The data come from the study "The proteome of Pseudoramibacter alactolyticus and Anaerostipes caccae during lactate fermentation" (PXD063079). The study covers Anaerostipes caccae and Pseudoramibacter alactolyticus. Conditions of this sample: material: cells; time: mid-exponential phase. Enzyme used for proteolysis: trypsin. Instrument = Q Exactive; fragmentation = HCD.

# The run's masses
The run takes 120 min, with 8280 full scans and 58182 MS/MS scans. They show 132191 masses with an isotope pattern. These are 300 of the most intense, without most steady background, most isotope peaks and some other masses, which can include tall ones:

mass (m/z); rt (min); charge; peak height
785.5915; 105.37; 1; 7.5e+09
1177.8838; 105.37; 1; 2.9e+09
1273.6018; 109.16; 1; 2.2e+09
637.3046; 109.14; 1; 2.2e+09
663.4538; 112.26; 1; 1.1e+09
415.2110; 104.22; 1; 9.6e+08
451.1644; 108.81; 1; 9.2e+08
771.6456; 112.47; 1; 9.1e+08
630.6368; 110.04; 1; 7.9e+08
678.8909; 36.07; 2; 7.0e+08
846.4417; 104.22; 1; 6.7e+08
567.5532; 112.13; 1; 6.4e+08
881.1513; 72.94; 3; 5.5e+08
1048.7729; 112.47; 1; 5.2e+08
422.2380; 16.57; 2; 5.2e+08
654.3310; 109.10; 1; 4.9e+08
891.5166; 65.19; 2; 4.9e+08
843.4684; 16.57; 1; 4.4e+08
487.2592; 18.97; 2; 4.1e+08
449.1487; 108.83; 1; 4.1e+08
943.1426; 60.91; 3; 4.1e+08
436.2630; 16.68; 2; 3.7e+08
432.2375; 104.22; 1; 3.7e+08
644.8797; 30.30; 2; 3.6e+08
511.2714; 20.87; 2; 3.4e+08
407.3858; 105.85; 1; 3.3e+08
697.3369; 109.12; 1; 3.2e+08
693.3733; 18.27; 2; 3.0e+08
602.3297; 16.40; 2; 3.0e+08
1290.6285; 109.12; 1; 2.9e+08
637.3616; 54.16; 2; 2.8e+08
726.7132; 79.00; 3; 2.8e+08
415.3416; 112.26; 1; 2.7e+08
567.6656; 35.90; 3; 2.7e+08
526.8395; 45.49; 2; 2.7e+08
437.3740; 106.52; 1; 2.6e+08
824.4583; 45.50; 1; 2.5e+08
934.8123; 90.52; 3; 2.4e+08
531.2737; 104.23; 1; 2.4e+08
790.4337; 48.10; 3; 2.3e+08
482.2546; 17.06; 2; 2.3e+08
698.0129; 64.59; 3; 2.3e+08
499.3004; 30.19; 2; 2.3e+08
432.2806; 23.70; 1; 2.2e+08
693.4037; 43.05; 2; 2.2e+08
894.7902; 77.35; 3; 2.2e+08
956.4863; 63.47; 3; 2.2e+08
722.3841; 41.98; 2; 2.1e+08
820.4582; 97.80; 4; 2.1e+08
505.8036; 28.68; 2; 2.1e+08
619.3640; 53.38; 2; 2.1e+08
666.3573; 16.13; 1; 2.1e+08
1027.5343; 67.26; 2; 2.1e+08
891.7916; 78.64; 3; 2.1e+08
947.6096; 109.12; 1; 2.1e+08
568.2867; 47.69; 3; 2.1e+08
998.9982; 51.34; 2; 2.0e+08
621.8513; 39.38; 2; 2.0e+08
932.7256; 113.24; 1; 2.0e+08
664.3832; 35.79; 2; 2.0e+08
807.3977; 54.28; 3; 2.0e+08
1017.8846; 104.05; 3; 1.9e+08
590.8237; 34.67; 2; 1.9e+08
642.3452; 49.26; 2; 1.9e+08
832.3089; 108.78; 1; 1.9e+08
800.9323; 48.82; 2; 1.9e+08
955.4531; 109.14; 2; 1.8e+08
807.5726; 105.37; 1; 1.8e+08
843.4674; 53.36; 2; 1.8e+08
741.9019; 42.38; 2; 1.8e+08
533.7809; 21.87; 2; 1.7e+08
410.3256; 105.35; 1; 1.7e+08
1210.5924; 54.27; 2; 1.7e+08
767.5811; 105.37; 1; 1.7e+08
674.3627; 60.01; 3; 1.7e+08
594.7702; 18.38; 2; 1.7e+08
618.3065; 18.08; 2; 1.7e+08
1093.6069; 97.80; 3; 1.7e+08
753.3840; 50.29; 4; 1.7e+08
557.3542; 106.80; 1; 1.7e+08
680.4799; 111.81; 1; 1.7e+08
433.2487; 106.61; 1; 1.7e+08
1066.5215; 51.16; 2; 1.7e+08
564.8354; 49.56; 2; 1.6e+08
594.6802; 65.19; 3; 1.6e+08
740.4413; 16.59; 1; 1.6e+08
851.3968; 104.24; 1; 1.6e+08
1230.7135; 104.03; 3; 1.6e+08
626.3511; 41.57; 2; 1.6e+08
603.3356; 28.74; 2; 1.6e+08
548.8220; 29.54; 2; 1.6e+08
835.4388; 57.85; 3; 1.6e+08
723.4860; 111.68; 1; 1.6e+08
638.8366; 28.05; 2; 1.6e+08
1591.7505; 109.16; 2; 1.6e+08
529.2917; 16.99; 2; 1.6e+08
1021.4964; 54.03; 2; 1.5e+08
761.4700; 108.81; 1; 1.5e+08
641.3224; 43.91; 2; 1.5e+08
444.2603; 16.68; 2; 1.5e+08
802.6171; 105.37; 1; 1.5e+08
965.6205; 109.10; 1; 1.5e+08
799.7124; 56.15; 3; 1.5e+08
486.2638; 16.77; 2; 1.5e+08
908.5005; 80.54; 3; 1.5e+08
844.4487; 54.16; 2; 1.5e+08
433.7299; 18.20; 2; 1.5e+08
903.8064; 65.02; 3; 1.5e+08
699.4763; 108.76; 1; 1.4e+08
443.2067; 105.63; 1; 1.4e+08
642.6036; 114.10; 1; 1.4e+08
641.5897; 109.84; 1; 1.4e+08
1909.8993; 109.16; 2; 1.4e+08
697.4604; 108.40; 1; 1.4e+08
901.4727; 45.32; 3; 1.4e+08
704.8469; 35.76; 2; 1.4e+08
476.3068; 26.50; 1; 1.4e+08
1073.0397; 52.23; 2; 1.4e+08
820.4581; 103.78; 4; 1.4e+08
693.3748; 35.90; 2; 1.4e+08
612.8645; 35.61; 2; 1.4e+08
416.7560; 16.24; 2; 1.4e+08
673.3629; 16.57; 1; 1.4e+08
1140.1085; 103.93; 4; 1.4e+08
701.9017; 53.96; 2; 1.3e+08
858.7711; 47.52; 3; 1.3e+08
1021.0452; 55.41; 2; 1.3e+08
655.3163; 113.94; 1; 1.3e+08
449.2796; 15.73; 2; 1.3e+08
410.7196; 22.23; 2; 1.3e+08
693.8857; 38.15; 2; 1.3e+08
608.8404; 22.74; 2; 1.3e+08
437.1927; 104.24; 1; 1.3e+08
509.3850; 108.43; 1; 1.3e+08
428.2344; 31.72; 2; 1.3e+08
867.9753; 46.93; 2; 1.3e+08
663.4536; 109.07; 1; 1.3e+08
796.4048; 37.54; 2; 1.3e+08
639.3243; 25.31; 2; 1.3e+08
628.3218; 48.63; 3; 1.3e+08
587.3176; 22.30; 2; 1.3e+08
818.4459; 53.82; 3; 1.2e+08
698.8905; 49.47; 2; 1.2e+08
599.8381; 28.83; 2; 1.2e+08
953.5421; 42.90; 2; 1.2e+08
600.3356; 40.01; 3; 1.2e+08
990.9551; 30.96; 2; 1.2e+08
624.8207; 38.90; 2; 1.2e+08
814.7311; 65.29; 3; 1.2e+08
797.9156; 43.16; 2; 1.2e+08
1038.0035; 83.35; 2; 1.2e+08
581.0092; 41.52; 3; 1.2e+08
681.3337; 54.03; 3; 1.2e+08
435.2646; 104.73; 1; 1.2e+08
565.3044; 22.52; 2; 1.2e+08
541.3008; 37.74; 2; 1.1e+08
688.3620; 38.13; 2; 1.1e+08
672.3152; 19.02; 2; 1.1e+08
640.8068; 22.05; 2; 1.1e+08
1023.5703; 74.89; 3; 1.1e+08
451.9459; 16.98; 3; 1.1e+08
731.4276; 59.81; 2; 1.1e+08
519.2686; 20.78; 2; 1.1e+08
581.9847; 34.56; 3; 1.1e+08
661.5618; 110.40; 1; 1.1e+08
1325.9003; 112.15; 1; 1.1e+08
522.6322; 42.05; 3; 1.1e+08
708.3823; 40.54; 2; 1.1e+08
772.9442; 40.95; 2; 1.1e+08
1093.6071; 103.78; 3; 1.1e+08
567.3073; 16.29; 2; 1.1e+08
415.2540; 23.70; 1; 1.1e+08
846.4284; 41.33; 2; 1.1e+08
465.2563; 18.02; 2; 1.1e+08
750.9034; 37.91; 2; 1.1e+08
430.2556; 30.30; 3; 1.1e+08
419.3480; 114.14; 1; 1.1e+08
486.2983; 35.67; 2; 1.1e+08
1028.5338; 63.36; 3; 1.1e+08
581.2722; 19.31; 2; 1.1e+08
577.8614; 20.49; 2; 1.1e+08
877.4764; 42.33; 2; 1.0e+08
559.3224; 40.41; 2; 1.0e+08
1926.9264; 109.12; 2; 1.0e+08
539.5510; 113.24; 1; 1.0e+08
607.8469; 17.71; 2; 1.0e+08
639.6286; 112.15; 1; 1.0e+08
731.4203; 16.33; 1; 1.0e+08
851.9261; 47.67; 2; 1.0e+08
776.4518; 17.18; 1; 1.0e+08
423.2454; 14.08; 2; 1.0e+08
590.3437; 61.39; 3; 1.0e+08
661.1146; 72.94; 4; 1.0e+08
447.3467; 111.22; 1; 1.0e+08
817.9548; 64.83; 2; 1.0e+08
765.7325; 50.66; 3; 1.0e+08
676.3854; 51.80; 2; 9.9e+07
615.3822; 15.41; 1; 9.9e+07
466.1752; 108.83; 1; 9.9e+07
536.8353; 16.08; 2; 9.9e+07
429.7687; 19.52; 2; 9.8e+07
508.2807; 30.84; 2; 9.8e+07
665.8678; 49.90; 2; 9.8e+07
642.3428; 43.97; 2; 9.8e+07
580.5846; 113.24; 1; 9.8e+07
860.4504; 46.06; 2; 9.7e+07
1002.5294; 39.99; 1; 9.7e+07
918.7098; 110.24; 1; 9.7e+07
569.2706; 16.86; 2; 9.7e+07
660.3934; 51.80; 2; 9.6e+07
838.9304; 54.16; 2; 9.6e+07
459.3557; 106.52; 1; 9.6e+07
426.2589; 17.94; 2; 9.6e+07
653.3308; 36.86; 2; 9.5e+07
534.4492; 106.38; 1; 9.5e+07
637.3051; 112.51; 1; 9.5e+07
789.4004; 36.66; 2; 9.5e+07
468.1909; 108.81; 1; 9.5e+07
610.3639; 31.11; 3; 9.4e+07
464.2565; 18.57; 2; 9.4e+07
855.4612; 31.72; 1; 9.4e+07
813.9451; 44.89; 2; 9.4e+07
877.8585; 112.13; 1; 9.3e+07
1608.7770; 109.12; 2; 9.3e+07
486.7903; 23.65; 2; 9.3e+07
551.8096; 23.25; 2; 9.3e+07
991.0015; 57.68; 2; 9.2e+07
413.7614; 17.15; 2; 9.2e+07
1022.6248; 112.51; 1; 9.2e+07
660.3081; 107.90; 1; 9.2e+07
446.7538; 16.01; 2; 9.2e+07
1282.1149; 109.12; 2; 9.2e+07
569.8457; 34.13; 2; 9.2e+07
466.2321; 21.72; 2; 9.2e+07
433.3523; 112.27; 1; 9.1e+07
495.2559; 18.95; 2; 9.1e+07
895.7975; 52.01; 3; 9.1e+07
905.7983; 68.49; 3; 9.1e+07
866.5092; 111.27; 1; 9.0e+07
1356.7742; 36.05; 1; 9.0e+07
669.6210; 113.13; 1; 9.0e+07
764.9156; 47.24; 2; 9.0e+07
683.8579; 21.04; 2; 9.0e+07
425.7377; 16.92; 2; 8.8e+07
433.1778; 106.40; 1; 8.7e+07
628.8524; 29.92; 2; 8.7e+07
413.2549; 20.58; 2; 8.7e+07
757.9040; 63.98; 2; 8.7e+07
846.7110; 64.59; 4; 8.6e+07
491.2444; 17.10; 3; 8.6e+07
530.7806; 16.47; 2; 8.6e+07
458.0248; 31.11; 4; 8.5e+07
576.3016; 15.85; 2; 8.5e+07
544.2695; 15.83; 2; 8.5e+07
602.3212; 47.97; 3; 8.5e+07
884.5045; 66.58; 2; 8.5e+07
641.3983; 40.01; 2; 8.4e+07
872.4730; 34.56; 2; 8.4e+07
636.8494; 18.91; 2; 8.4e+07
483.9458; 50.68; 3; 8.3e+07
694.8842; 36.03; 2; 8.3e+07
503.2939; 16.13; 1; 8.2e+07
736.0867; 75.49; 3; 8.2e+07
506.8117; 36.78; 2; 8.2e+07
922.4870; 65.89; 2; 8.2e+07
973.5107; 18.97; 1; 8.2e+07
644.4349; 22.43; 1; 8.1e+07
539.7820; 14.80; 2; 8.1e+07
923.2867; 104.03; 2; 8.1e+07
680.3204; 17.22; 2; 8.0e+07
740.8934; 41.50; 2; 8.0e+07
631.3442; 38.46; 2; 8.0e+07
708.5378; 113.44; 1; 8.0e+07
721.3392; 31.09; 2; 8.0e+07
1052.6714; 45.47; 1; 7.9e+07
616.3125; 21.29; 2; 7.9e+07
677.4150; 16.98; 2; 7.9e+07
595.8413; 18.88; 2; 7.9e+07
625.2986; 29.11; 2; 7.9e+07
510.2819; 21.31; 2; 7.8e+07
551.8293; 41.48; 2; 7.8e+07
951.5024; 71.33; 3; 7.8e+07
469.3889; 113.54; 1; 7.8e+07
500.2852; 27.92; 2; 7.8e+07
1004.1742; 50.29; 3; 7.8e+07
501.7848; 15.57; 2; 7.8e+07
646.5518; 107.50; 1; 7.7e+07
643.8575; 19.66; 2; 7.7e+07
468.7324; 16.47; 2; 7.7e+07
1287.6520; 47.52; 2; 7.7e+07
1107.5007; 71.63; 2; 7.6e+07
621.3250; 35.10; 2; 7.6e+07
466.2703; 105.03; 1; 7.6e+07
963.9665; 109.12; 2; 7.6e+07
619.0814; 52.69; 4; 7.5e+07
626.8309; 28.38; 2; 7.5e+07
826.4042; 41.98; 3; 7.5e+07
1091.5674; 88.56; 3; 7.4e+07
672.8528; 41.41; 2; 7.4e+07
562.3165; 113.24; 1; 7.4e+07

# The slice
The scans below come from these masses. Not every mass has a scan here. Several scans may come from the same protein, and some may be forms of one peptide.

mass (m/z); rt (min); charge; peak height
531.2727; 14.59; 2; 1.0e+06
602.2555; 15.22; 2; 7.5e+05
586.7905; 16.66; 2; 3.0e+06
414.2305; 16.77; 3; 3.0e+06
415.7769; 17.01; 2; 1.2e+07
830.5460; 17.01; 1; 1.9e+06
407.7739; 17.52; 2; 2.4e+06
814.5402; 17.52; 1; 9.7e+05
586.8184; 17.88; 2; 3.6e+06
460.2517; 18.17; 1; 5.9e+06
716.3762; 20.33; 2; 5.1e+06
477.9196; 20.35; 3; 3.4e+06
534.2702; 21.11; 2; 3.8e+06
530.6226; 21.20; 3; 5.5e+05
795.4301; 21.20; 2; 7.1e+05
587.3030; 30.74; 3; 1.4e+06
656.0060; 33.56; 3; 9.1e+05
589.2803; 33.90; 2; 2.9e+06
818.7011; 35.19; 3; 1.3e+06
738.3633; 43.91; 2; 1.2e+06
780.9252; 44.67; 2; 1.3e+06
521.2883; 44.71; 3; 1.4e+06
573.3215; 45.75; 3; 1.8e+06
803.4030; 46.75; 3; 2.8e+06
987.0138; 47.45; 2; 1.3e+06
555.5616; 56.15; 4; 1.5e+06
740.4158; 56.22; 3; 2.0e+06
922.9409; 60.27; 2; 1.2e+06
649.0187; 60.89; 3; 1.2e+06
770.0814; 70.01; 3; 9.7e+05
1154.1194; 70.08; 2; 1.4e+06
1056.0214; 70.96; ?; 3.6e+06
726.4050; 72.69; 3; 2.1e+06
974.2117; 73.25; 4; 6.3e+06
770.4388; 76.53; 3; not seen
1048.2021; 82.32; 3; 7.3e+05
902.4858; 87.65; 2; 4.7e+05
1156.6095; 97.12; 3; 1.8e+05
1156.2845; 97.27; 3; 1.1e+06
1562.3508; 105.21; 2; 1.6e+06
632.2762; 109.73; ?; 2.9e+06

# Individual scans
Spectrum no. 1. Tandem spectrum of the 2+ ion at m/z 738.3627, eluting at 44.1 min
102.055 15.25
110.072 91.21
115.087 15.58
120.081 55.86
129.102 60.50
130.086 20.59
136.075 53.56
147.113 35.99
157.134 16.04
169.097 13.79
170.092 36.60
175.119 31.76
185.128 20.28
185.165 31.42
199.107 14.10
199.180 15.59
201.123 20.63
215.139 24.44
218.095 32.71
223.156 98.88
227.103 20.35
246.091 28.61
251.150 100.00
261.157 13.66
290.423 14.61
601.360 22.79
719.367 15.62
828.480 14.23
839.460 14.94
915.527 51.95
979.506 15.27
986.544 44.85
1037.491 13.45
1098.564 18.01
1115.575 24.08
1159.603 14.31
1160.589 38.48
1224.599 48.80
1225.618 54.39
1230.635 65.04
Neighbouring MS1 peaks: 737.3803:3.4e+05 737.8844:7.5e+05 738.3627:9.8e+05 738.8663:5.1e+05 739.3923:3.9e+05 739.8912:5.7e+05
Proposed peptide: NMDEASNLAELIR
Confidence in the match: 95%
Protein: Protein translocase subunit SecD (secD, E6MEH6)
Peaks accounted for: 102.055 is Imm-E, 175.119 is y1, 218.095 is a2, 246.091 is b2, 601.360 is y5, 828.480 is y7, 915.527 is y8, 986.544 is y9, 1098.564 is y10-NH3, 1230.635 is y11

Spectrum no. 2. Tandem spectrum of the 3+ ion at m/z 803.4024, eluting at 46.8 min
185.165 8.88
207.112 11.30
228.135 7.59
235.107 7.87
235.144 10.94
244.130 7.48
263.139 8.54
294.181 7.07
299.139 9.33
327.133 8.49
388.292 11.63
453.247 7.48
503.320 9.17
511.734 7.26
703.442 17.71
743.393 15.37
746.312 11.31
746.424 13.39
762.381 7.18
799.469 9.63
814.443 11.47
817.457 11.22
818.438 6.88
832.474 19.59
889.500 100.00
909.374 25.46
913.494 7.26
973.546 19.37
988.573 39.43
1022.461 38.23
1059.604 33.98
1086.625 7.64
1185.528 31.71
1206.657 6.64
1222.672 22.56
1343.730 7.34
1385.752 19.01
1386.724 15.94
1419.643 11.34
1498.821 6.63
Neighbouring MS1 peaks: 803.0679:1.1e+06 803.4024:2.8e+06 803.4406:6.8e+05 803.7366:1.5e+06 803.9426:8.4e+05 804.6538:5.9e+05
Proposed peptide: MKDDQQYIYYAVGESIDKIK via the M+1 peak
Confidence in the match: 99%
Protein: Chaperone protein HtpG (htpG, E6MI20)
Peaks accounted for: 207.112 is internal YA-CO, 228.135 is internal AVG, 235.107 is internal YA, 244.130 is internal KD, 299.139 is internal YY-CO, 327.133 is internal YY, 388.292 is y3, 503.320 is y4, 511.734 is b8++, 703.442 is y6, 746.312 is b6, 832.474 is y7, 889.500 is y8, 909.374 is b7, 988.573 is y9, 1022.461 is b8, 1059.604 is y10, 1185.528 is b9, 1222.672 is y11, 1385.752 is y12, 1419.643 is b11, 1498.821 is y13

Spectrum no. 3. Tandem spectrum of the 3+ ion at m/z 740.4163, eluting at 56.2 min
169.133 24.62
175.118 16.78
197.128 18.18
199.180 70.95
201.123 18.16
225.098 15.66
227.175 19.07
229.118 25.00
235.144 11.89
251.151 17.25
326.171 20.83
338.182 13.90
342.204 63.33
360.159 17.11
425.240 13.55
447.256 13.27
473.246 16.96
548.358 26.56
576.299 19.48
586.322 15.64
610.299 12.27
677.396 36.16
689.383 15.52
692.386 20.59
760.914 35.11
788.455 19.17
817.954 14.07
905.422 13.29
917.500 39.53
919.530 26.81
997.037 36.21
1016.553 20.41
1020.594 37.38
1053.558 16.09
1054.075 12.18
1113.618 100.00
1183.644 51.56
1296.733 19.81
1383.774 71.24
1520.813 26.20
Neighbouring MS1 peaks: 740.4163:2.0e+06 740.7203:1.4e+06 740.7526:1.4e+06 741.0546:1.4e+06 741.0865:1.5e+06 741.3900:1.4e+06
Proposed peptide: LLDLMIHSIYTNKEIFLR
Confidence in the match: 99%
Protein: Chaperone protein HtpG (htpG, E6MI20)
Peaks accounted for: 175.118 is y1, 199.180 is a2, 201.123 is internal SI, 225.098 is internal HS, 227.175 is b2, 229.118 is internal LD, 251.151 is internal IH, 338.182 is internal IHS, 342.204 is b3, 360.159 is internal DLM, 473.246 is internal LDLM, 548.358 is y4, 586.322 is b5, 677.396 is y5, 692.386 is y11++, 760.914 is y12++, 788.455 is y6-NH3, 919.530 is y7, 997.037 is y16++, 1020.594 is y8, 1053.558 is y17++, 1183.644 is y9, 1296.733 is y10, 1383.774 is y11, 1520.813 is y12
Likely also present: VYNFSAGPSALPVEVLETAQK, charge 3, m/z 740.72; its peaks: 447.256 is y4, 576.299 is y5, 689.383 is y6, 1113.618 is y10

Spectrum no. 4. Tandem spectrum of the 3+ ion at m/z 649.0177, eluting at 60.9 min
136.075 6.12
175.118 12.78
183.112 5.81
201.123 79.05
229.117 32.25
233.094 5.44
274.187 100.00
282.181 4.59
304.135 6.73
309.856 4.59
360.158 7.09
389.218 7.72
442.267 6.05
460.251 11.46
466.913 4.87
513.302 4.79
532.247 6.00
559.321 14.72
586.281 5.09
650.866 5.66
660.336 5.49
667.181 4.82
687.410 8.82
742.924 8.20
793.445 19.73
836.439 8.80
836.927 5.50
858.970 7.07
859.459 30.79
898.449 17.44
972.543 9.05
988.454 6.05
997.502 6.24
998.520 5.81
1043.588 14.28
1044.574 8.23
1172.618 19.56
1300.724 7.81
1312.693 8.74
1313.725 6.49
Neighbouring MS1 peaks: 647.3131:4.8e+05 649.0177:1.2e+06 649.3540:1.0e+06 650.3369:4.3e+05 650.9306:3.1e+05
Proposed peptide: DLMTAIKEALGDKVADVR
Confidence in the match: 99%
Protein: Chaperone protein HtpG (htpG, E6MI20)
Peaks accounted for: 175.118 is y1, 201.123 is a2, 229.117 is b2, 233.094 is internal MT, 274.187 is y2, 304.135 is internal MTA, 360.158 is b3, 389.218 is y3, 442.267 is internal AIKE, 460.251 is y4, 532.247 is b5, 559.321 is y5, 650.866 is y12++, 687.410 is y6, 742.924 is y14++, 793.445 is y15++, 836.439 is b16++, 858.970 is y16++, 859.459 is y8, 972.543 is y9, 1043.588 is y10, 1172.618 is y11, 1300.724 is y12

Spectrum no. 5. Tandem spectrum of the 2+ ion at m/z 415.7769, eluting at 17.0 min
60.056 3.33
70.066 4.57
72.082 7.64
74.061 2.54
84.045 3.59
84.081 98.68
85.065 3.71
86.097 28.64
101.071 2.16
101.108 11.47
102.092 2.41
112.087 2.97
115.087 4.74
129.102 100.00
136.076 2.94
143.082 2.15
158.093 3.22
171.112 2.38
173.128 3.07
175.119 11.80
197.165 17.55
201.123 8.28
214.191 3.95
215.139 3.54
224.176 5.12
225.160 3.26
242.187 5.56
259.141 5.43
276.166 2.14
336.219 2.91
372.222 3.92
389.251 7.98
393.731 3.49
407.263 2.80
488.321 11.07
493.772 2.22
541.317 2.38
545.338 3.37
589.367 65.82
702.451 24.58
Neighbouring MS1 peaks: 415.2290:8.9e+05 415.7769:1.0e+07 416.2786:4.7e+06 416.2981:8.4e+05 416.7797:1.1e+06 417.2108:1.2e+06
Proposed peptide: KITVLTR
Confidence in the match: 99%
Protein: Chaperone protein HtpG (htpG, E6MI20)
Peaks accounted for: 72.082 is Imm-V, 74.061 is Imm-T, 84.081 is Imm-K-NH3, 86.097 is Imm-L/I, 101.108 is a1, 112.087 is Imm-R-NH3, 158.093 is y1-NH3, 173.128 is internal TV-CO, 175.119 is y1, 201.123 is internal TV, 214.191 is a2, 215.139 is internal IT, 224.176 is b2-H2O, 225.160 is b2-NH3, 242.187 is b2, 259.141 is y2-NH3, 276.166 is y2, 372.222 is y3-NH3, 389.251 is y3, 407.263 is prec-NH3++, 488.321 is y4, 589.367 is y5, 702.451 is y6

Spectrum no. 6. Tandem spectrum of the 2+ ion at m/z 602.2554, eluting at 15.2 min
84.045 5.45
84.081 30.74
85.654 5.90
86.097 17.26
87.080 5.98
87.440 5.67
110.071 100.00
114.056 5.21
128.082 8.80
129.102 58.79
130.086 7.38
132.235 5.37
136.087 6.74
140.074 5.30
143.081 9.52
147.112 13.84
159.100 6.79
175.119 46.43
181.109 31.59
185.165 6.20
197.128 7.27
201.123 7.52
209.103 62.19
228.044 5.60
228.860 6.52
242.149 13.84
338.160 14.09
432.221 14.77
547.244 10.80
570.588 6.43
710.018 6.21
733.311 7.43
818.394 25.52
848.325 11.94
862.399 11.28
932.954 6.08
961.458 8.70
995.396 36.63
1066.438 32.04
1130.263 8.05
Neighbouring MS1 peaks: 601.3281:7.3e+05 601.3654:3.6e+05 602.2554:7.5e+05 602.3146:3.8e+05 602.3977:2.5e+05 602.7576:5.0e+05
Proposed peptide: HAFDADDQER
Confidence in the match: 99%
Protein: Chaperone protein HtpG (htpG, E6MI20)
Peaks accounted for: 84.045 is Imm-E-H2O, 110.071 is Imm-H, 175.119 is y1, 181.109 is a2, 209.103 is b2, 338.160 is b3-H2O, 432.221 is y3, 547.244 is y4, 733.311 is y6, 848.325 is y7, 995.396 is y8, 1066.438 is y9

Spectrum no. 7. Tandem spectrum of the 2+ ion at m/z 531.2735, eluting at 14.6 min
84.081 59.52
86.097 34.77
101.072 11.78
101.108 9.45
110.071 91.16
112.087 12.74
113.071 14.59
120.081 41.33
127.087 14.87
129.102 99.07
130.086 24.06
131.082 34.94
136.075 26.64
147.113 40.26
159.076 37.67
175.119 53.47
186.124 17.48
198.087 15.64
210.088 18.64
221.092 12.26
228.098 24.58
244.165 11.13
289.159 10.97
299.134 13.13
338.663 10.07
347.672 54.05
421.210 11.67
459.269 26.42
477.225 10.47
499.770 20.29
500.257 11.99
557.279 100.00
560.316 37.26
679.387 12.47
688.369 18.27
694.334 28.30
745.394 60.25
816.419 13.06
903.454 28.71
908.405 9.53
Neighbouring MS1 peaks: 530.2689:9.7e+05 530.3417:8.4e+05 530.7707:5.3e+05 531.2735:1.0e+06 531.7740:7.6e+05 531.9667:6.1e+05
Proposed peptide: ASSAGQTGLNR
Confidence in the match: 99%
Protein: Chaperone protein HtpG (htpG, E6MI20)
Peaks accounted for: 86.097 is Imm-L/I, 101.072 is Imm-Q, 112.087 is Imm-R-NH3, 131.082 is a2, 159.076 is b2, 175.119 is y1, 228.098 is b3-H2O, 289.159 is y2, 299.134 is b4-H2O, 459.269 is y4, 560.316 is y5, 688.369 is y6, 745.394 is y7, 816.419 is y8, 903.454 is y9

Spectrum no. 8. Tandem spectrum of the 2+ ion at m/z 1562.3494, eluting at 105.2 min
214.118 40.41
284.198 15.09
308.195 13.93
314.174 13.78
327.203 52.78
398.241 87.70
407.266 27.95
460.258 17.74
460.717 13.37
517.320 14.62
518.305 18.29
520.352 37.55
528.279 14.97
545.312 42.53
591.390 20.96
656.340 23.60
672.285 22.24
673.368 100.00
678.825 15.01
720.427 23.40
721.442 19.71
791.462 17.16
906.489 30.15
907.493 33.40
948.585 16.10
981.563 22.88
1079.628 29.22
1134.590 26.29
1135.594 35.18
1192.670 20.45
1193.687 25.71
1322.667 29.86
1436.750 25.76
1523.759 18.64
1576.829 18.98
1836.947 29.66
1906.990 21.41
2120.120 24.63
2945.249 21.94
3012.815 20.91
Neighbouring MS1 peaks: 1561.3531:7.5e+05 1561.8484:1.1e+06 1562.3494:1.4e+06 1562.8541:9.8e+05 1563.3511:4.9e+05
Proposed peptide: no peptide assigned

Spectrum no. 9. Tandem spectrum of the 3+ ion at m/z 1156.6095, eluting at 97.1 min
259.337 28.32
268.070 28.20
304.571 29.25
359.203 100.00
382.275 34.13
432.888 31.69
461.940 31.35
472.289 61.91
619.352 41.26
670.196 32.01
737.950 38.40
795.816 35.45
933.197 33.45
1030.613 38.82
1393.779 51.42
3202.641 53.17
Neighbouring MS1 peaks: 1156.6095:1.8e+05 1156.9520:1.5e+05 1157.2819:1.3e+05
Proposed peptide: FLDWEDPQ(+0.98)KIITTSVEGLLSYNALLFIPSR via the M+1 peak
Confidence in the match: 35%
Alternative assignments: FLDWEDPQKIITTSVEGLLSYNALLFIPSR via the M+2 peak, probability 25%
The 1 Da shift has two readings: isotope or deamidation.
Protein: Chaperone protein HtpG (htpG, E6MI20), if the peptide is right
Fragments explained for the leading candidate: 359.203 is y3, 472.289 is y4, 619.352 is y5, 1030.613 is y9, 1393.779 is y12

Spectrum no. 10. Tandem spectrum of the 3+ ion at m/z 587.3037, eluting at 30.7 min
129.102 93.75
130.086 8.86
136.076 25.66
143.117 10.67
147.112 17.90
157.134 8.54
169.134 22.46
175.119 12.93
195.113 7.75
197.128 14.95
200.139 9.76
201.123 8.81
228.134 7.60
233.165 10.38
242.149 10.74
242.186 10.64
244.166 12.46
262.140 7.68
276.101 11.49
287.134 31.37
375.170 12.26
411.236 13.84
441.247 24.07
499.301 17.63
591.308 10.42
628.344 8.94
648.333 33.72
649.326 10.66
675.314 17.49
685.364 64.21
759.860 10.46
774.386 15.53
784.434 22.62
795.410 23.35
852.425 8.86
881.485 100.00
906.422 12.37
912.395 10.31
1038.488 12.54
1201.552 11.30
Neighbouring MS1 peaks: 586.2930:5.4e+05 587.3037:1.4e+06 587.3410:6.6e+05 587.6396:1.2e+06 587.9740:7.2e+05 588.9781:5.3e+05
Proposed peptide: LKFGIYDQFGSNKDK
Confidence in the match: 98%
Protein: Chaperone protein HtpG (htpG, E6MI20)
Peaks accounted for: 129.102 is y1-H2O, 130.086 is y1-NH3, 136.076 is Imm-Y, 147.112 is y1, 242.186 is b2, 262.140 is y2, 591.308 is y5, 648.333 is y6, 759.860 is y13++, 795.410 is y7, 906.422 is y8-NH3, 1038.488 is y9, 1201.552 is y10

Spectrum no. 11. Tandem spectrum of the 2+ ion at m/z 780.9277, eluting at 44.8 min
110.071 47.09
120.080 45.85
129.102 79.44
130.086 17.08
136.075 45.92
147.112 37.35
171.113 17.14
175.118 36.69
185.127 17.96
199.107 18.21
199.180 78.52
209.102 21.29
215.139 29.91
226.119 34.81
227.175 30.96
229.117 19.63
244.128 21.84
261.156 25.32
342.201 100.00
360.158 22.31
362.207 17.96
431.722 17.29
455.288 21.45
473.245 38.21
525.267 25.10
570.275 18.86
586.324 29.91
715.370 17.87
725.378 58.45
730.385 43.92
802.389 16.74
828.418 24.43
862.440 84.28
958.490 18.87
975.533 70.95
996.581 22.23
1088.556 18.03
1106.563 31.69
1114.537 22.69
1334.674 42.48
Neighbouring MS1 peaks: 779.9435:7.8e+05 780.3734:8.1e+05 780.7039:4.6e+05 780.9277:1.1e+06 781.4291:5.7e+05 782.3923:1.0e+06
Compared with scan 3, this peptide measures about 658.39 Da lighter. Recurring here: scan 3's b2, b3 and b5. Moved by the same mass, divided by the ion's charge: scan 3's y8 to 362.207 (y3 here), y9 to 525.267 (y4 here), y11 to 725.378 (y6 here), y12 to 862.440 (y7 here), y12++ to 431.722 (y7++ here).
Proposed peptide: LLDLMIHSIYTNK
Confidence in the match: 99%
Protein: Chaperone protein HtpG (htpG, E6MI20)
Peaks accounted for: 110.071 is Imm-H, 129.102 is y1-H2O, 130.086 is y1-NH3, 136.075 is Imm-Y, 147.112 is y1, 199.180 is a2, 227.175 is b2, 229.117 is internal LD, 244.128 is y2-NH3, 261.156 is y2, 342.201 is b3, 360.158 is internal DLM, 362.207 is y3, 431.722 is y7++, 455.288 is b4, 473.245 is internal LDLM, 525.267 is y4, 586.324 is b5, 715.370 is y12-H2O++, 725.378 is y6, 862.440 is y7, 958.490 is y8-NH3, 975.533 is y8, 1088.556 is y9-H2O, 1106.563 is y9, 1334.674 is y11

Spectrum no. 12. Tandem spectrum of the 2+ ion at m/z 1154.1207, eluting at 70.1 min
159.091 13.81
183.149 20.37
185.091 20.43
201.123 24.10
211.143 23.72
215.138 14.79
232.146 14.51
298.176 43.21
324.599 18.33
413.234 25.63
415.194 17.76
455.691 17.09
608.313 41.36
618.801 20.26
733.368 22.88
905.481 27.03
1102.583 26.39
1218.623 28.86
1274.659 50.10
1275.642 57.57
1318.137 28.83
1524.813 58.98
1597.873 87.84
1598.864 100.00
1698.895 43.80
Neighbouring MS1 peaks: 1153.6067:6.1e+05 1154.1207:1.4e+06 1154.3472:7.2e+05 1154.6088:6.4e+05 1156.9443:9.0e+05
Proposed peptide: SPIYFTPLIGDALIDTEAIEK via the M+1 peak
Confidence in the match: 85%
Protein: Ethanolamine utilization protein EutA (HMP0721_1635, E6MIA2)
Peaks accounted for: 183.149 is internal PI-CO, 185.091 is b2, 211.143 is internal PI, 298.176 is b3, 608.313 is b5, 1102.583 is y10, 1274.659 is y12, 1275.642 is b12, 1597.873 is y15, 1598.864 is b15-H2O, 1698.895 is y16

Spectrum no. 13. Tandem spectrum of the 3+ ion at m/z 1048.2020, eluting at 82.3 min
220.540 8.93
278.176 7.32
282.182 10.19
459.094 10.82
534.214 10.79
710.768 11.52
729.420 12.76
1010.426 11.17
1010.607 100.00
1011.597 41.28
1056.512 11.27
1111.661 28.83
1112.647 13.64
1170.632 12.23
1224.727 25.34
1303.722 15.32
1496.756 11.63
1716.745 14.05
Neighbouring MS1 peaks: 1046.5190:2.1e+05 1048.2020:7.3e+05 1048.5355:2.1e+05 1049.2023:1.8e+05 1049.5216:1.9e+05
Proposed peptide: DGFDVQTDGGHFVILDMALTPALIAEGIAR
Confidence in the match: 60%
Protein: Isoleucine--tRNA ligase (ileS, E6MJP1), if the peptide is right
Peaks accounted for: 282.182 is internal PAL, 534.214 is b5, 729.420 is y7, 1010.607 is y10, 1111.661 is y11, 1224.727 is y12

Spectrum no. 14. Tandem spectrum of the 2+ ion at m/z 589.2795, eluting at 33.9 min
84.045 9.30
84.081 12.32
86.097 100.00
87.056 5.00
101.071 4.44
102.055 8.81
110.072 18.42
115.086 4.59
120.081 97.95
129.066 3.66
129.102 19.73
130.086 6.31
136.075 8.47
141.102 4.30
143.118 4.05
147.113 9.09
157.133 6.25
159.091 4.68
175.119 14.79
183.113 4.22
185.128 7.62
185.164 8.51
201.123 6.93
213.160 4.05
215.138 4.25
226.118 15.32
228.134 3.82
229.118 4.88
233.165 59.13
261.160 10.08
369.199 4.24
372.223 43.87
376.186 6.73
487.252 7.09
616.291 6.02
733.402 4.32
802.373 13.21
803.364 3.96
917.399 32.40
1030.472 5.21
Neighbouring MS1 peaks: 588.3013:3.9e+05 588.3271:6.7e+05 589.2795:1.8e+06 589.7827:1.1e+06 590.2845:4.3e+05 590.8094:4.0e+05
Proposed peptide: FLDWEDPQK
Confidence in the match: 99%
Protein: Chaperone protein HtpG (htpG, E6MI20)
Peaks accounted for: 84.045 is Imm-E-H2O, 84.081 is Imm-K-NH3, 86.097 is Imm-L/I, 101.071 is Imm-Q, 102.055 is Imm-E, 120.081 is Imm-F, 129.102 is y1-H2O, 130.086 is y1-NH3, 147.113 is y1, 159.091 is Imm-W, 201.123 is internal LD-CO, 226.118 is internal PQ, 229.118 is internal LD, 233.165 is a2, 261.160 is b2, 372.223 is y3, 376.186 is b3, 487.252 is y4, 616.291 is y5, 802.373 is y6, 917.399 is y7

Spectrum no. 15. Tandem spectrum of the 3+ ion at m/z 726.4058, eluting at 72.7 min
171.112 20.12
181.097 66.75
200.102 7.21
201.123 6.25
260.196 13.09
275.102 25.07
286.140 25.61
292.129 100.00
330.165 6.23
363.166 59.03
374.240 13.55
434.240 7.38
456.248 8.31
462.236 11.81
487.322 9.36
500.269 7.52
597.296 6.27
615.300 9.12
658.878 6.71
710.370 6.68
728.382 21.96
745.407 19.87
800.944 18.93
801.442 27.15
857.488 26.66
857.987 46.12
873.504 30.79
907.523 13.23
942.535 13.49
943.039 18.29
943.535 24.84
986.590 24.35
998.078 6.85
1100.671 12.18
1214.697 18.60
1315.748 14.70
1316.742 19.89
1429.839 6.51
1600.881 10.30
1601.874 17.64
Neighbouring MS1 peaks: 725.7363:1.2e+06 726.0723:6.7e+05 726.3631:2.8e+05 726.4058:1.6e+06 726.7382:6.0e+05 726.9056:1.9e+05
Proposed peptide: YQAVLGDLTDLLKEELNIK via the M+2 peak
Confidence in the match: 99%
Protein: Isoleucine--tRNA ligase (ileS, E6MJP1)
Peaks accounted for: 171.112 is internal AV, 200.102 is internal QA, 260.196 is y2, 275.102 is b2-NH3, 286.140 is internal LGD, 292.129 is b2, 330.165 is internal DLT, 363.166 is b3, 374.240 is y3, 434.240 is a4, 462.236 is b4, 487.322 is y4, 500.269 is internal LKEE, 728.382 is y6-NH3, 745.407 is y6, 800.944 is y14++, 801.442 is y14++ iso1, 857.488 is y15++, 857.987 is y15++ iso1, 873.504 is y7, 942.535 is y17++, 943.039 is y17++ iso1, 943.535 is y17++ iso2, 986.590 is y8, 1214.697 is y10, 1315.748 is y11, 1316.742 is y11 iso1, 1600.881 is y14, 1601.874 is y14 iso1

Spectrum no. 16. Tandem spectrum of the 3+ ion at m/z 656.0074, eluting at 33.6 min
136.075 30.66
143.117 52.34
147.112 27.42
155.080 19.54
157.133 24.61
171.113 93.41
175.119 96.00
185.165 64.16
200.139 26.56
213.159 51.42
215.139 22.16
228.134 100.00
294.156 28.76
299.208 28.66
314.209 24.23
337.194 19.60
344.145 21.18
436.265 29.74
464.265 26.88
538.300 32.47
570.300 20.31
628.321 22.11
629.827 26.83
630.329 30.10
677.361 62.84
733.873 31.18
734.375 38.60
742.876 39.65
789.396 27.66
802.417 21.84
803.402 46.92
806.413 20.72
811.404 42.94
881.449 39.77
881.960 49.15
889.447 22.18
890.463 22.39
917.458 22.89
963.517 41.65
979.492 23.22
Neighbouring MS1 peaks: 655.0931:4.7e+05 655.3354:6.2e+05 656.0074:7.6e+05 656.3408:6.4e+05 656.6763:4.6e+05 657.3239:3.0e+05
Proposed peptide: no reliable match

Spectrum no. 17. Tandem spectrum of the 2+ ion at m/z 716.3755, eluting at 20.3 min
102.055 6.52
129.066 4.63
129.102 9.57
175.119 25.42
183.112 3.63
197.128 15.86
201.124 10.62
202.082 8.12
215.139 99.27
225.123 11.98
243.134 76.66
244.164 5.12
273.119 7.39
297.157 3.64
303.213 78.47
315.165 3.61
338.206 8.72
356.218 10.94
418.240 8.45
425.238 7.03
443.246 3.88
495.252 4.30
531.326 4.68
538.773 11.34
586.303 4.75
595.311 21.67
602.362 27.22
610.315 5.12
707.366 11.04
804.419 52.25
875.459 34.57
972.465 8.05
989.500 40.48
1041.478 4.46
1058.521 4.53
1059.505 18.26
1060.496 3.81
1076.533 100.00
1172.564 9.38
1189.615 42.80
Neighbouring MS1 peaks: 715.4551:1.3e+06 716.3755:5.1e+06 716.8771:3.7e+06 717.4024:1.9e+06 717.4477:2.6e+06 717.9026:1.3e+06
Proposed peptide: EIISNASDAIDKR
Confidence in the match: 99%
Protein: Chaperone protein HtpG (htpG, E6MI20)
Peaks accounted for: 102.055 is a1, 175.119 is y1, 183.112 is internal IS-H2O, 201.124 is internal IS, 202.082 is internal SN, 215.139 is a2, 225.123 is b2-H2O, 243.134 is b2, 273.119 is internal SNA, 297.157 is internal ISN-H2O, 303.213 is y2, 315.165 is internal ISN, 338.206 is b3-H2O, 356.218 is b3, 418.240 is y3, 425.238 is b4-H2O, 443.246 is b4, 495.252 is y9++, 531.326 is y4, 538.773 is y10++, 586.303 is y11-H2O++, 595.311 is y11++, 602.362 is y5, 610.315 is b6-H2O, 707.366 is prec-H2O++, 804.419 is y7, 875.459 is y8, 972.465 is y9-NH3, 989.500 is y9, 1058.521 is y10-H2O, 1059.505 is y10-NH3, 1076.533 is y10, 1189.615 is y11

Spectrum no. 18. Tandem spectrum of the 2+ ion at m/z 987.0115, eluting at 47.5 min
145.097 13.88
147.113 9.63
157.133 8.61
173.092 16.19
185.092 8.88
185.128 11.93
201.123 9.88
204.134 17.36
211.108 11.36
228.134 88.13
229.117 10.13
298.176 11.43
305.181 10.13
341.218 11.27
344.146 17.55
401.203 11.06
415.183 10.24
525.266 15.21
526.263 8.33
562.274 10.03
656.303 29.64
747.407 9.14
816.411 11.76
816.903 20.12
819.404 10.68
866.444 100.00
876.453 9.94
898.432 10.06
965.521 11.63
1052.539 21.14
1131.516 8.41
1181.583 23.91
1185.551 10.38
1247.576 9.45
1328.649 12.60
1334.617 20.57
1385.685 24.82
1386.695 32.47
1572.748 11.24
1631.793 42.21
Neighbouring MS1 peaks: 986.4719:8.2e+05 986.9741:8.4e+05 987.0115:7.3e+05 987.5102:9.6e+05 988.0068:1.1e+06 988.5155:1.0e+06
Proposed peptide: VQIPSISDQQEALDMIGK via the M+1 peak
Confidence in the match: 90%
Protein: Protein translocase subunit SecD (secD, E6MEH6)
Peaks accounted for: 147.113 is y1, 204.134 is y2, 211.108 is b2-NH3, 228.134 is b2, 298.176 is internal IPS, 341.218 is b3, 747.407 is y7, 876.453 is y8, 1334.617 is y12, 1631.793 is y15

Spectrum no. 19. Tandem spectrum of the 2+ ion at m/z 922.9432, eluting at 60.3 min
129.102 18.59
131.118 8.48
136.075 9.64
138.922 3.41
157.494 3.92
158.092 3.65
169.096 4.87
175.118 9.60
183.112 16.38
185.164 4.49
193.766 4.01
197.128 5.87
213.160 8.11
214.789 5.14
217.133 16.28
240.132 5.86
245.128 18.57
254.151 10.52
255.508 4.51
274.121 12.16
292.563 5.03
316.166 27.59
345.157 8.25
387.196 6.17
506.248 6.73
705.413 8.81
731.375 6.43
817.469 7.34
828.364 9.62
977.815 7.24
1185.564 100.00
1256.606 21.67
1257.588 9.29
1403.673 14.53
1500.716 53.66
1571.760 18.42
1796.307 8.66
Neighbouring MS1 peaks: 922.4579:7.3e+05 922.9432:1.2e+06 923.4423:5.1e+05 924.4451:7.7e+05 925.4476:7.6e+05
Proposed peptide: LC(+57.02)APFAPFITEEMYR
Confidence in the match: 99%
Protein: Isoleucine--tRNA ligase (ileS, E6MJP1)
Peaks accounted for: 136.075 is Imm-Y, 158.092 is y1-NH3, 169.096 is internal AP, 175.118 is y1, 217.133 is internal PF-CO, 245.128 is internal PF, 274.121 is b2, 316.166 is internal APF, 345.157 is b3, 828.364 is y6, 1185.564 is y9, 1256.606 is y10, 1403.673 is y11, 1500.716 is y12, 1571.760 is y13

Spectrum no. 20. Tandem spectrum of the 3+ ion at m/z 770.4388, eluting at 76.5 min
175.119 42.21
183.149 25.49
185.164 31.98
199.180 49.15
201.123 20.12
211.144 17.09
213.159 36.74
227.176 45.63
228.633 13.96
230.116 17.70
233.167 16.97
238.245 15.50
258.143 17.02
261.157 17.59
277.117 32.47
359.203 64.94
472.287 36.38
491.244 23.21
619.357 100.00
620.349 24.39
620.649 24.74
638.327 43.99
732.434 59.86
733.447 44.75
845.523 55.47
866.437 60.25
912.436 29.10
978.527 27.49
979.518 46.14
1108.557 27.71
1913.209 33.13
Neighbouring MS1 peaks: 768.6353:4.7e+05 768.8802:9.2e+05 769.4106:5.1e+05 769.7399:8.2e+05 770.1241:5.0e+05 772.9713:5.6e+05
Proposed peptide: IITTSVEGLLSYNALLFIPSR via the M+2 peak
Confidence in the match: 90%
Protein: Chaperone protein HtpG (htpG, E6MI20)
Peaks accounted for: 175.119 is y1, 183.149 is internal IP-CO, 199.180 is a2, 201.123 is internal LS, 211.144 is internal IP, 227.176 is b2, 359.203 is y3, 472.287 is y4, 619.357 is y5, 732.434 is y6, 845.523 is y7

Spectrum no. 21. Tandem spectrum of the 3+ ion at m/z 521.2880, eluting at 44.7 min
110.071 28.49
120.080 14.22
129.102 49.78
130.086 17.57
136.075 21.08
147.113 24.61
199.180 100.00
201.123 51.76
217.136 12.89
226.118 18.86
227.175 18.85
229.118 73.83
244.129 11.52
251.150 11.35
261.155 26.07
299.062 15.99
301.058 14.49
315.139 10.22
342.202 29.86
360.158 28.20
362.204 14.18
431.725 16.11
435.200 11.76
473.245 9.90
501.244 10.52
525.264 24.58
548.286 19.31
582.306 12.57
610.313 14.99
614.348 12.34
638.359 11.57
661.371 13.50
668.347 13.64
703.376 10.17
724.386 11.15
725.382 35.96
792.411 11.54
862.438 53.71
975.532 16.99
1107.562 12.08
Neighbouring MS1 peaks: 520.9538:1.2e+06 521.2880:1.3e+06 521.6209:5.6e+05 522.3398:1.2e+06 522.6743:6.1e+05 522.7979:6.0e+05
Proposed peptide: LLDLMIHSIYTNK via the M+1 peak
Confidence in the match: 99%
Protein: Chaperone protein HtpG (htpG, E6MI20)
Peaks accounted for: 110.071 is Imm-H, 129.102 is y1-H2O, 130.086 is y1-NH3, 136.075 is Imm-Y, 147.113 is y1, 199.180 is a2, 201.123 is internal SI, 227.175 is b2, 229.118 is internal LD, 244.129 is y2-NH3, 251.150 is internal IH, 261.155 is y2, 342.202 is b3, 360.158 is internal DLM, 362.204 is y3, 431.725 is y7++, 473.245 is internal LDLM, 501.244 is internal HSIY, 525.264 is y4, 638.359 is y5, 724.386 is y12++, 725.382 is y6, 862.438 is y7, 975.532 is y8

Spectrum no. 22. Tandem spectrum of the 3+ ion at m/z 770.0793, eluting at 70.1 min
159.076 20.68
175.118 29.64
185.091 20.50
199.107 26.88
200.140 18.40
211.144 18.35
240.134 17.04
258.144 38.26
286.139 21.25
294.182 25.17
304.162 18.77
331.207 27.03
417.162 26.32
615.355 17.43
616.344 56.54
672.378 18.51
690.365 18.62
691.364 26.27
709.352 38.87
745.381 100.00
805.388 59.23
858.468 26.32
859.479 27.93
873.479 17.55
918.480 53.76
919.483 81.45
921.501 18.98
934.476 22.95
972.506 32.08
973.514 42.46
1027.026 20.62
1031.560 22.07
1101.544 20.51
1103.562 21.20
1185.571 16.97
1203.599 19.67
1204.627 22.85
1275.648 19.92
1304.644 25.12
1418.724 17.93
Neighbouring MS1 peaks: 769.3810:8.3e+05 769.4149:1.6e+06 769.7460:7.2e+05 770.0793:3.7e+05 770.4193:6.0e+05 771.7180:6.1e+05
Proposed peptide: SPIYFTPLIGDALIDTEAIEK via the M+2 peak
Confidence in the match: 90%
Protein: Ethanolamine utilization protein EutA (HMP0721_1635, E6MIA2)
Peaks accounted for: 185.091 is b2, 258.144 is y2-H2O, 286.139 is internal IGD, 417.162 is internal DTEA, 690.365 is y6, 691.364 is y6 iso1, 709.352 is b6, 805.388 is y7, 918.480 is y8, 919.483 is b8, 1031.560 is y9, 1204.627 is b11, 1275.648 is b12

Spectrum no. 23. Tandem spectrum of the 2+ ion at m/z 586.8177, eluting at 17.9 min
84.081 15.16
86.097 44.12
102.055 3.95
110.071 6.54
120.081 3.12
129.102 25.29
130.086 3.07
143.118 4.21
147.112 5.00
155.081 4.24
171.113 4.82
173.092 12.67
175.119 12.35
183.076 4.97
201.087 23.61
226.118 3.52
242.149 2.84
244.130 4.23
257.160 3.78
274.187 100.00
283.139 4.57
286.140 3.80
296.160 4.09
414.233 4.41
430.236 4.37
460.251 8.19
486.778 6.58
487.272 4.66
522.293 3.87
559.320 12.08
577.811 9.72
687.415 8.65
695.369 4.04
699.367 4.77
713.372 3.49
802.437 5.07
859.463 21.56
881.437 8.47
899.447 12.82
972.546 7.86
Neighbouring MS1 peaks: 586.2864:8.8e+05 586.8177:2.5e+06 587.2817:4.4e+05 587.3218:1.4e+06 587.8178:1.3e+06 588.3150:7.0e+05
Compared with scan 4, this peptide measures about 772.41 Da lighter. The peaks in common include that scan's y1, y2, y4, y5, y6, y8 and y9.
Proposed peptide: EALGDKVADVR
Confidence in the match: 99%
Protein: Chaperone protein HtpG (htpG, E6MI20)
Peaks accounted for: 84.081 is Imm-K-NH3, 86.097 is Imm-L/I, 102.055 is a1, 143.118 is internal LG-CO, 171.113 is internal LG, 173.092 is a2, 175.119 is y1, 183.076 is b2-H2O, 201.087 is b2, 242.149 is internal ALG, 244.130 is internal DK, 257.160 is y2-NH3, 274.187 is y2, 286.140 is internal LGD, 296.160 is b3-H2O, 414.233 is internal LGDK, 430.236 is y8++, 460.251 is y4, 486.778 is y9++, 522.293 is y10++, 559.320 is y5, 577.811 is prec-H2O++, 687.415 is y6, 695.369 is b7-H2O, 802.437 is y7, 859.463 is y8, 881.437 is b9-H2O, 899.447 is b9, 972.546 is y9

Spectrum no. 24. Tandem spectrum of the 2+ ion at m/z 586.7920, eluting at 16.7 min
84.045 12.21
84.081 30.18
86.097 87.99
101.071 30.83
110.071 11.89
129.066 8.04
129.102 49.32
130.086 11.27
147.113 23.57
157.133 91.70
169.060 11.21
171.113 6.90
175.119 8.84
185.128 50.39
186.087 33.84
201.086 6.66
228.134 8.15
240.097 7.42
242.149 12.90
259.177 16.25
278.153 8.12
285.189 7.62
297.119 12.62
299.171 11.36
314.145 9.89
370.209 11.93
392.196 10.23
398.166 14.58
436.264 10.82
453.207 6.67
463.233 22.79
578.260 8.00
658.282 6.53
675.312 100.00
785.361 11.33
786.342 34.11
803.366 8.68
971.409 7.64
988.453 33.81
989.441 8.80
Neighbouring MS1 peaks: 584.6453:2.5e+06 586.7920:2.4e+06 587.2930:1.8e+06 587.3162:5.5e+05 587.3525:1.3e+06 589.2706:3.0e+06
Proposed peptide: ALGQQPDANMK
Confidence in the match: 99%
Protein: Chaperone protein HtpG (htpG, E6MI20)
Peaks accounted for: 84.045 is Imm-Q-NH3, 84.081 is Imm-K-NH3, 86.097 is Imm-L/I, 101.071 is Imm-Q, 129.102 is y1-H2O, 130.086 is y1-NH3, 147.113 is y1, 157.133 is a2, 171.113 is internal LG, 185.128 is b2, 186.087 is internal GQ, 242.149 is b3, 278.153 is y2, 299.171 is internal LGQ, 314.145 is internal GQQ, 370.209 is b4, 392.196 is y3, 398.166 is internal PDAN, 463.233 is y4, 578.260 is y5, 658.282 is y6-NH3, 675.312 is y6, 785.361 is y7-H2O, 786.342 is y7-NH3, 803.366 is y7, 988.453 is y9

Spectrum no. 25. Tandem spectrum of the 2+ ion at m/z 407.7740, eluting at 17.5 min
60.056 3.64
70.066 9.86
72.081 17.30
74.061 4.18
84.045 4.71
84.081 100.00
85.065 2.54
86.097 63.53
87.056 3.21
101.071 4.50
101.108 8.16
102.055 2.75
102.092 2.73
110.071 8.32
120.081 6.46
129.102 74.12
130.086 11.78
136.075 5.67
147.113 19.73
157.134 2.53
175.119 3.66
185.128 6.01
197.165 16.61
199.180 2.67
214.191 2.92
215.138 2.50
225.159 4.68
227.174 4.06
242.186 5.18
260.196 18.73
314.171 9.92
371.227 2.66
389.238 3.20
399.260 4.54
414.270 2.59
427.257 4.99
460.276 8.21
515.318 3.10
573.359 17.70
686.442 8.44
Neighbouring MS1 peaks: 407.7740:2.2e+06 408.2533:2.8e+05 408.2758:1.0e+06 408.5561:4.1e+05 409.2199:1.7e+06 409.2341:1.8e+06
Proposed peptide: KIIAELK
Confidence in the match: 98%
Protein: Chaperone protein HtpG (htpG, E6MI20)
Peaks accounted for: 84.045 is Imm-E-H2O, 84.081 is Imm-K-NH3, 86.097 is Imm-L/I, 101.108 is a1, 102.055 is Imm-E, 129.102 is y1-H2O, 130.086 is y1-NH3, 147.113 is y1, 214.191 is a2, 225.159 is b2-NH3, 242.186 is b2, 260.196 is y2, 314.171 is internal IAE, 371.227 is y3-H2O, 389.238 is y3, 399.260 is prec-NH3++, 427.257 is internal IIAE, 460.276 is y4, 573.359 is y5, 686.442 is y6

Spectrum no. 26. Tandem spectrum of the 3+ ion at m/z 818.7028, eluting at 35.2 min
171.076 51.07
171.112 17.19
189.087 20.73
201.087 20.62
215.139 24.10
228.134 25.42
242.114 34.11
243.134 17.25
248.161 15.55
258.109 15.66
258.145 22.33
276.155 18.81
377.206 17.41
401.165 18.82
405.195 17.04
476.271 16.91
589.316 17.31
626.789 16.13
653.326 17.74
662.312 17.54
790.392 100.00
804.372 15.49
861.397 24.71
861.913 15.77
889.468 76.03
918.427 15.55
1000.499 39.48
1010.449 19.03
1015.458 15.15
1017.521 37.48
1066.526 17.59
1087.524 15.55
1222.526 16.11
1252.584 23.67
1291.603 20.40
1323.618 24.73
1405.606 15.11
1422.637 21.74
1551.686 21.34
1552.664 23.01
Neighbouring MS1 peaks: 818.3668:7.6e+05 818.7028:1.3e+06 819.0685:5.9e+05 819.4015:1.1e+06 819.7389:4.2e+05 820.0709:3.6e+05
Proposed peptide: STAEDDLGIEMSDDEKQAIEEK via the M+1 peak
Confidence in the match: 90%
Protein: Chaperone protein HtpG (htpG, E6MI20)
Peaks accounted for: 171.076 is b2-H2O, 189.087 is b2, 242.114 is b3-H2O, 258.145 is y2-H2O, 276.155 is y2, 401.165 is internal DDLG, 405.195 is y3, 589.316 is y5, 861.397 is y15++, 1291.603 is y11, 1405.606 is y12-NH3, 1422.637 is y12, 1551.686 is y13

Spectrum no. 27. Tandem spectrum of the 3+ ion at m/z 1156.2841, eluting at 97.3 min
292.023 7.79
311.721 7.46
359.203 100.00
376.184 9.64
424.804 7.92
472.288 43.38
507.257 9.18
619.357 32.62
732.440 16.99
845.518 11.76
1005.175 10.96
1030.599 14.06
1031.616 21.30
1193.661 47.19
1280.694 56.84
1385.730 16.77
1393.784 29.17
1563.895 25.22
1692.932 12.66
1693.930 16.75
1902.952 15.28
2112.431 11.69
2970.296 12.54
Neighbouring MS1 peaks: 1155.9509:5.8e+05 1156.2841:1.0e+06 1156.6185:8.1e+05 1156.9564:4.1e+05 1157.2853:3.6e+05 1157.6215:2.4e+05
Proposed peptide: FLDWEDPQKIITTSVEGLLSYNALLFIPSR via the M+1 peak
Confidence in the match: 90%
Protein: Chaperone protein HtpG (htpG, E6MI20)
Peaks accounted for: 359.203 is y3, 376.184 is b3, 472.288 is y4, 619.357 is y5, 732.440 is y6, 845.518 is y7, 1030.599 is y9, 1193.661 is y10, 1280.694 is y11, 1385.730 is b11, 1393.784 is y12, 1563.895 is y14, 1692.932 is y15, 1693.930 is y15 iso1, 1902.952 is b16

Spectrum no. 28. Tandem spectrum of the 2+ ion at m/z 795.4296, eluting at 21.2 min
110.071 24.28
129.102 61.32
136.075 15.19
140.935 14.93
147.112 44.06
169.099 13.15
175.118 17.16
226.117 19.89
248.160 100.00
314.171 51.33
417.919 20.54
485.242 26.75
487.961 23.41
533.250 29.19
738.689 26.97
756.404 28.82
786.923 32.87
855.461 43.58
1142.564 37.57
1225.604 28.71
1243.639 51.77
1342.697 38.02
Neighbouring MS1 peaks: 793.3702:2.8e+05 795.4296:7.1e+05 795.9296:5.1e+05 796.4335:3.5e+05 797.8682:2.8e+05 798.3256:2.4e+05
Proposed peptide: NRVDTLGVSEATVTK
Confidence in the match: 98%
Protein: Protein translocase subunit SecD (secD, E6MEH6)
Peaks accounted for: 129.102 is y1-H2O, 147.112 is y1, 248.160 is y2, 485.242 is b4, 756.404 is b7, 786.923 is prec-NH3++, 855.461 is b8, 1142.564 is b11, 1225.604 is b12-H2O, 1243.639 is b12, 1342.697 is b13

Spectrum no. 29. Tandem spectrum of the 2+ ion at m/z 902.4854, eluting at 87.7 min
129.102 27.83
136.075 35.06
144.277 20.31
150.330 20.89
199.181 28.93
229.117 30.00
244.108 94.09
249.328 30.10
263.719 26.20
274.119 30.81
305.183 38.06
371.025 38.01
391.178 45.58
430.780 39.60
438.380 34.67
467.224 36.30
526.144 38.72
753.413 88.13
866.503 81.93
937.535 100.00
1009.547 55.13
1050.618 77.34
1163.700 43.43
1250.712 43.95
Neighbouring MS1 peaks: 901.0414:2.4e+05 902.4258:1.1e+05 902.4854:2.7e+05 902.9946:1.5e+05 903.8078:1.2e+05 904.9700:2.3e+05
Proposed peptide: GWFYSLLAISTFITGK
Confidence in the match: 99%
Protein: Isoleucine--tRNA ligase (ileS, E6MJP1)
Peaks accounted for: 129.102 is y1-H2O, 136.075 is Imm-Y, 244.108 is b2, 305.183 is y3, 391.178 is b3, 753.413 is y7, 866.503 is y8, 937.535 is y9, 1050.618 is y10, 1163.700 is y11

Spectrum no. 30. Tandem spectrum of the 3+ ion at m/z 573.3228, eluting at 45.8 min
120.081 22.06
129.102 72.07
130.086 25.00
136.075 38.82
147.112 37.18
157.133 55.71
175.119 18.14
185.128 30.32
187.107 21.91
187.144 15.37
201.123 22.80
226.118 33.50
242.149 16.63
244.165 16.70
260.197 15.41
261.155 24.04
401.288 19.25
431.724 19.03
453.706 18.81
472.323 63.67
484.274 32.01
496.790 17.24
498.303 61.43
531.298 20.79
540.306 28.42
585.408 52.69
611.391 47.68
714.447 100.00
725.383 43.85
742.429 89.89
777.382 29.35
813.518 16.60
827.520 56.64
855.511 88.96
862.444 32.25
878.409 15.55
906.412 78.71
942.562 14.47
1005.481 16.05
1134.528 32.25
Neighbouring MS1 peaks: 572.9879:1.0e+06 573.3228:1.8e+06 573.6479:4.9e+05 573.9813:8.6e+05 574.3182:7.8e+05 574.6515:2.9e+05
Proposed peptide: RLLDLMIHSIYTNK via the M+1 peak
Confidence in the match: 99%
Protein: Chaperone protein HtpG (htpG, E6MI20)
Peaks accounted for: 129.102 is y1-H2O, 130.086 is y1-NH3, 136.075 is Imm-Y, 147.112 is y1, 261.155 is y2, 431.724 is y7++, 496.790 is b8++, 498.303 is b4, 531.298 is b9-H2O++, 540.306 is b9++, 611.391 is b5, 725.383 is y6, 742.429 is b6, 827.520 is a7, 855.511 is b7, 862.444 is y7

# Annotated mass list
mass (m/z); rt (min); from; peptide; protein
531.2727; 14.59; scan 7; ASSAGQTGLNR; htpG
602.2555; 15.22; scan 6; HAFDADDQER; htpG
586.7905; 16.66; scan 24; ALGQQPDANMK; htpG
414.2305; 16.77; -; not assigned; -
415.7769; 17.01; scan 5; KITVLTR; htpG
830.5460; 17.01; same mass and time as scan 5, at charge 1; KITVLTR; htpG
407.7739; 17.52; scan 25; KIIAELK; htpG
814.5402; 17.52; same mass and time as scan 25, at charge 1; KIIAELK; htpG
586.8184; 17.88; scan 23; EALGDKVADVR; htpG
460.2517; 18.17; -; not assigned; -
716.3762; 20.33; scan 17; EIISNASDAIDKR; htpG
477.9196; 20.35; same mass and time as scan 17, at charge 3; EIISNASDAIDKR; htpG
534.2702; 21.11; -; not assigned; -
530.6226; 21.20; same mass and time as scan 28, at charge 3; NRVDTLGVSEATVTK; secD
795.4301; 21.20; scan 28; NRVDTLGVSEATVTK; secD
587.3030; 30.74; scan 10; LKFGIYDQFGSNKDK; htpG
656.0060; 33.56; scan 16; not assigned; -
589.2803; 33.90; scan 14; FLDWEDPQK; htpG
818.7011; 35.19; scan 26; STAEDDLGIEMSDDEKQAIEEK via the M+1 peak; htpG
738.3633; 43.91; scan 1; NMDEASNLAELIR; secD
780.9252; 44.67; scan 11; LLDLMIHSIYTNK; htpG
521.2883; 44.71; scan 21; LLDLMIHSIYTNK via the M+1 peak; htpG
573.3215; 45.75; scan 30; RLLDLMIHSIYTNK via the M+1 peak; htpG
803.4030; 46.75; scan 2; MKDDQQYIYYAVGESIDKIK via the M+1 peak; htpG
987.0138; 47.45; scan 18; VQIPSISDQQEALDMIGK via the M+1 peak; secD
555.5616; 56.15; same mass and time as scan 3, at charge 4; LLDLMIHSIYTNKEIFLR; htpG
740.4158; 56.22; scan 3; LLDLMIHSIYTNKEIFLR; htpG
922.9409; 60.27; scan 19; LC(+57.02)APFAPFITEEMYR; ileS
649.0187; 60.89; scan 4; DLMTAIKEALGDKVADVR; htpG
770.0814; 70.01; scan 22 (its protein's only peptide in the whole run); SPIYFTPLIGDALIDTEAIEK via the M+2 peak; Ethanolamine utilization protein EutA (E6MIA2) (rests on one peptide)
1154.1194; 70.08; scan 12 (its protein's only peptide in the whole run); SPIYFTPLIGDALIDTEAIEK via the M+1 peak; Ethanolamine utilization protein EutA (E6MIA2) (rests on one peptide)
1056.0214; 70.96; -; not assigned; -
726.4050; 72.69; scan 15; YQAVLGDLTDLLKEELNIK via the M+2 peak; ileS
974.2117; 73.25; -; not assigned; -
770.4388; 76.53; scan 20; IITTSVEGLLSYNALLFIPSR via the M+2 peak; htpG
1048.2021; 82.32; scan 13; DGFDVQTDGGHFVILDMALTPALIAEGIAR (uncertain); ileS, if the peptide is right
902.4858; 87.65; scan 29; GWFYSLLAISTFITGK; ileS
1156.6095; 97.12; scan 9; FLDWEDPQ(+0.98)KIITTSVEGLLSYNALLFIPSR via the M+1 peak (only a guess); htpG, if the peptide is right
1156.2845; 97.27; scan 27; FLDWEDPQKIITTSVEGLLSYNALLFIPSR via the M+1 peak; htpG
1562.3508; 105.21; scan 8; not assigned; -
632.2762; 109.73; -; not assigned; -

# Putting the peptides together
- Scans 1, 18 and 28: 3 peptides of Protein translocase subunit SecD (secD, E6MEH6). These scans cover residues 84-98, 106-123 and 216-228 of its 420 residues.
- Scans 2, 3, 4, 5, 6, 7, 10, 11, 14, 17, 20, 21, 23, 24, 25, 26, 27 and 30: 17 peptides of Chaperone protein HtpG (htpG, E6MI20). These scans cover residues 12-43, 47-57, 134-140, 271-300, 372-378, 399-413, 438-457, 497-518, 524-541, 573-583 and 602-611 of its 646 residues. Scan 9 may belong here too.
- Scans 15, 19 and 29: 3 peptides of Isoleucine--tRNA ligase (ileS, E6MJP1). These scans cover residues 562-577, 764-778 and 841-859 of its 1042 residues. Scan 13 may belong here too.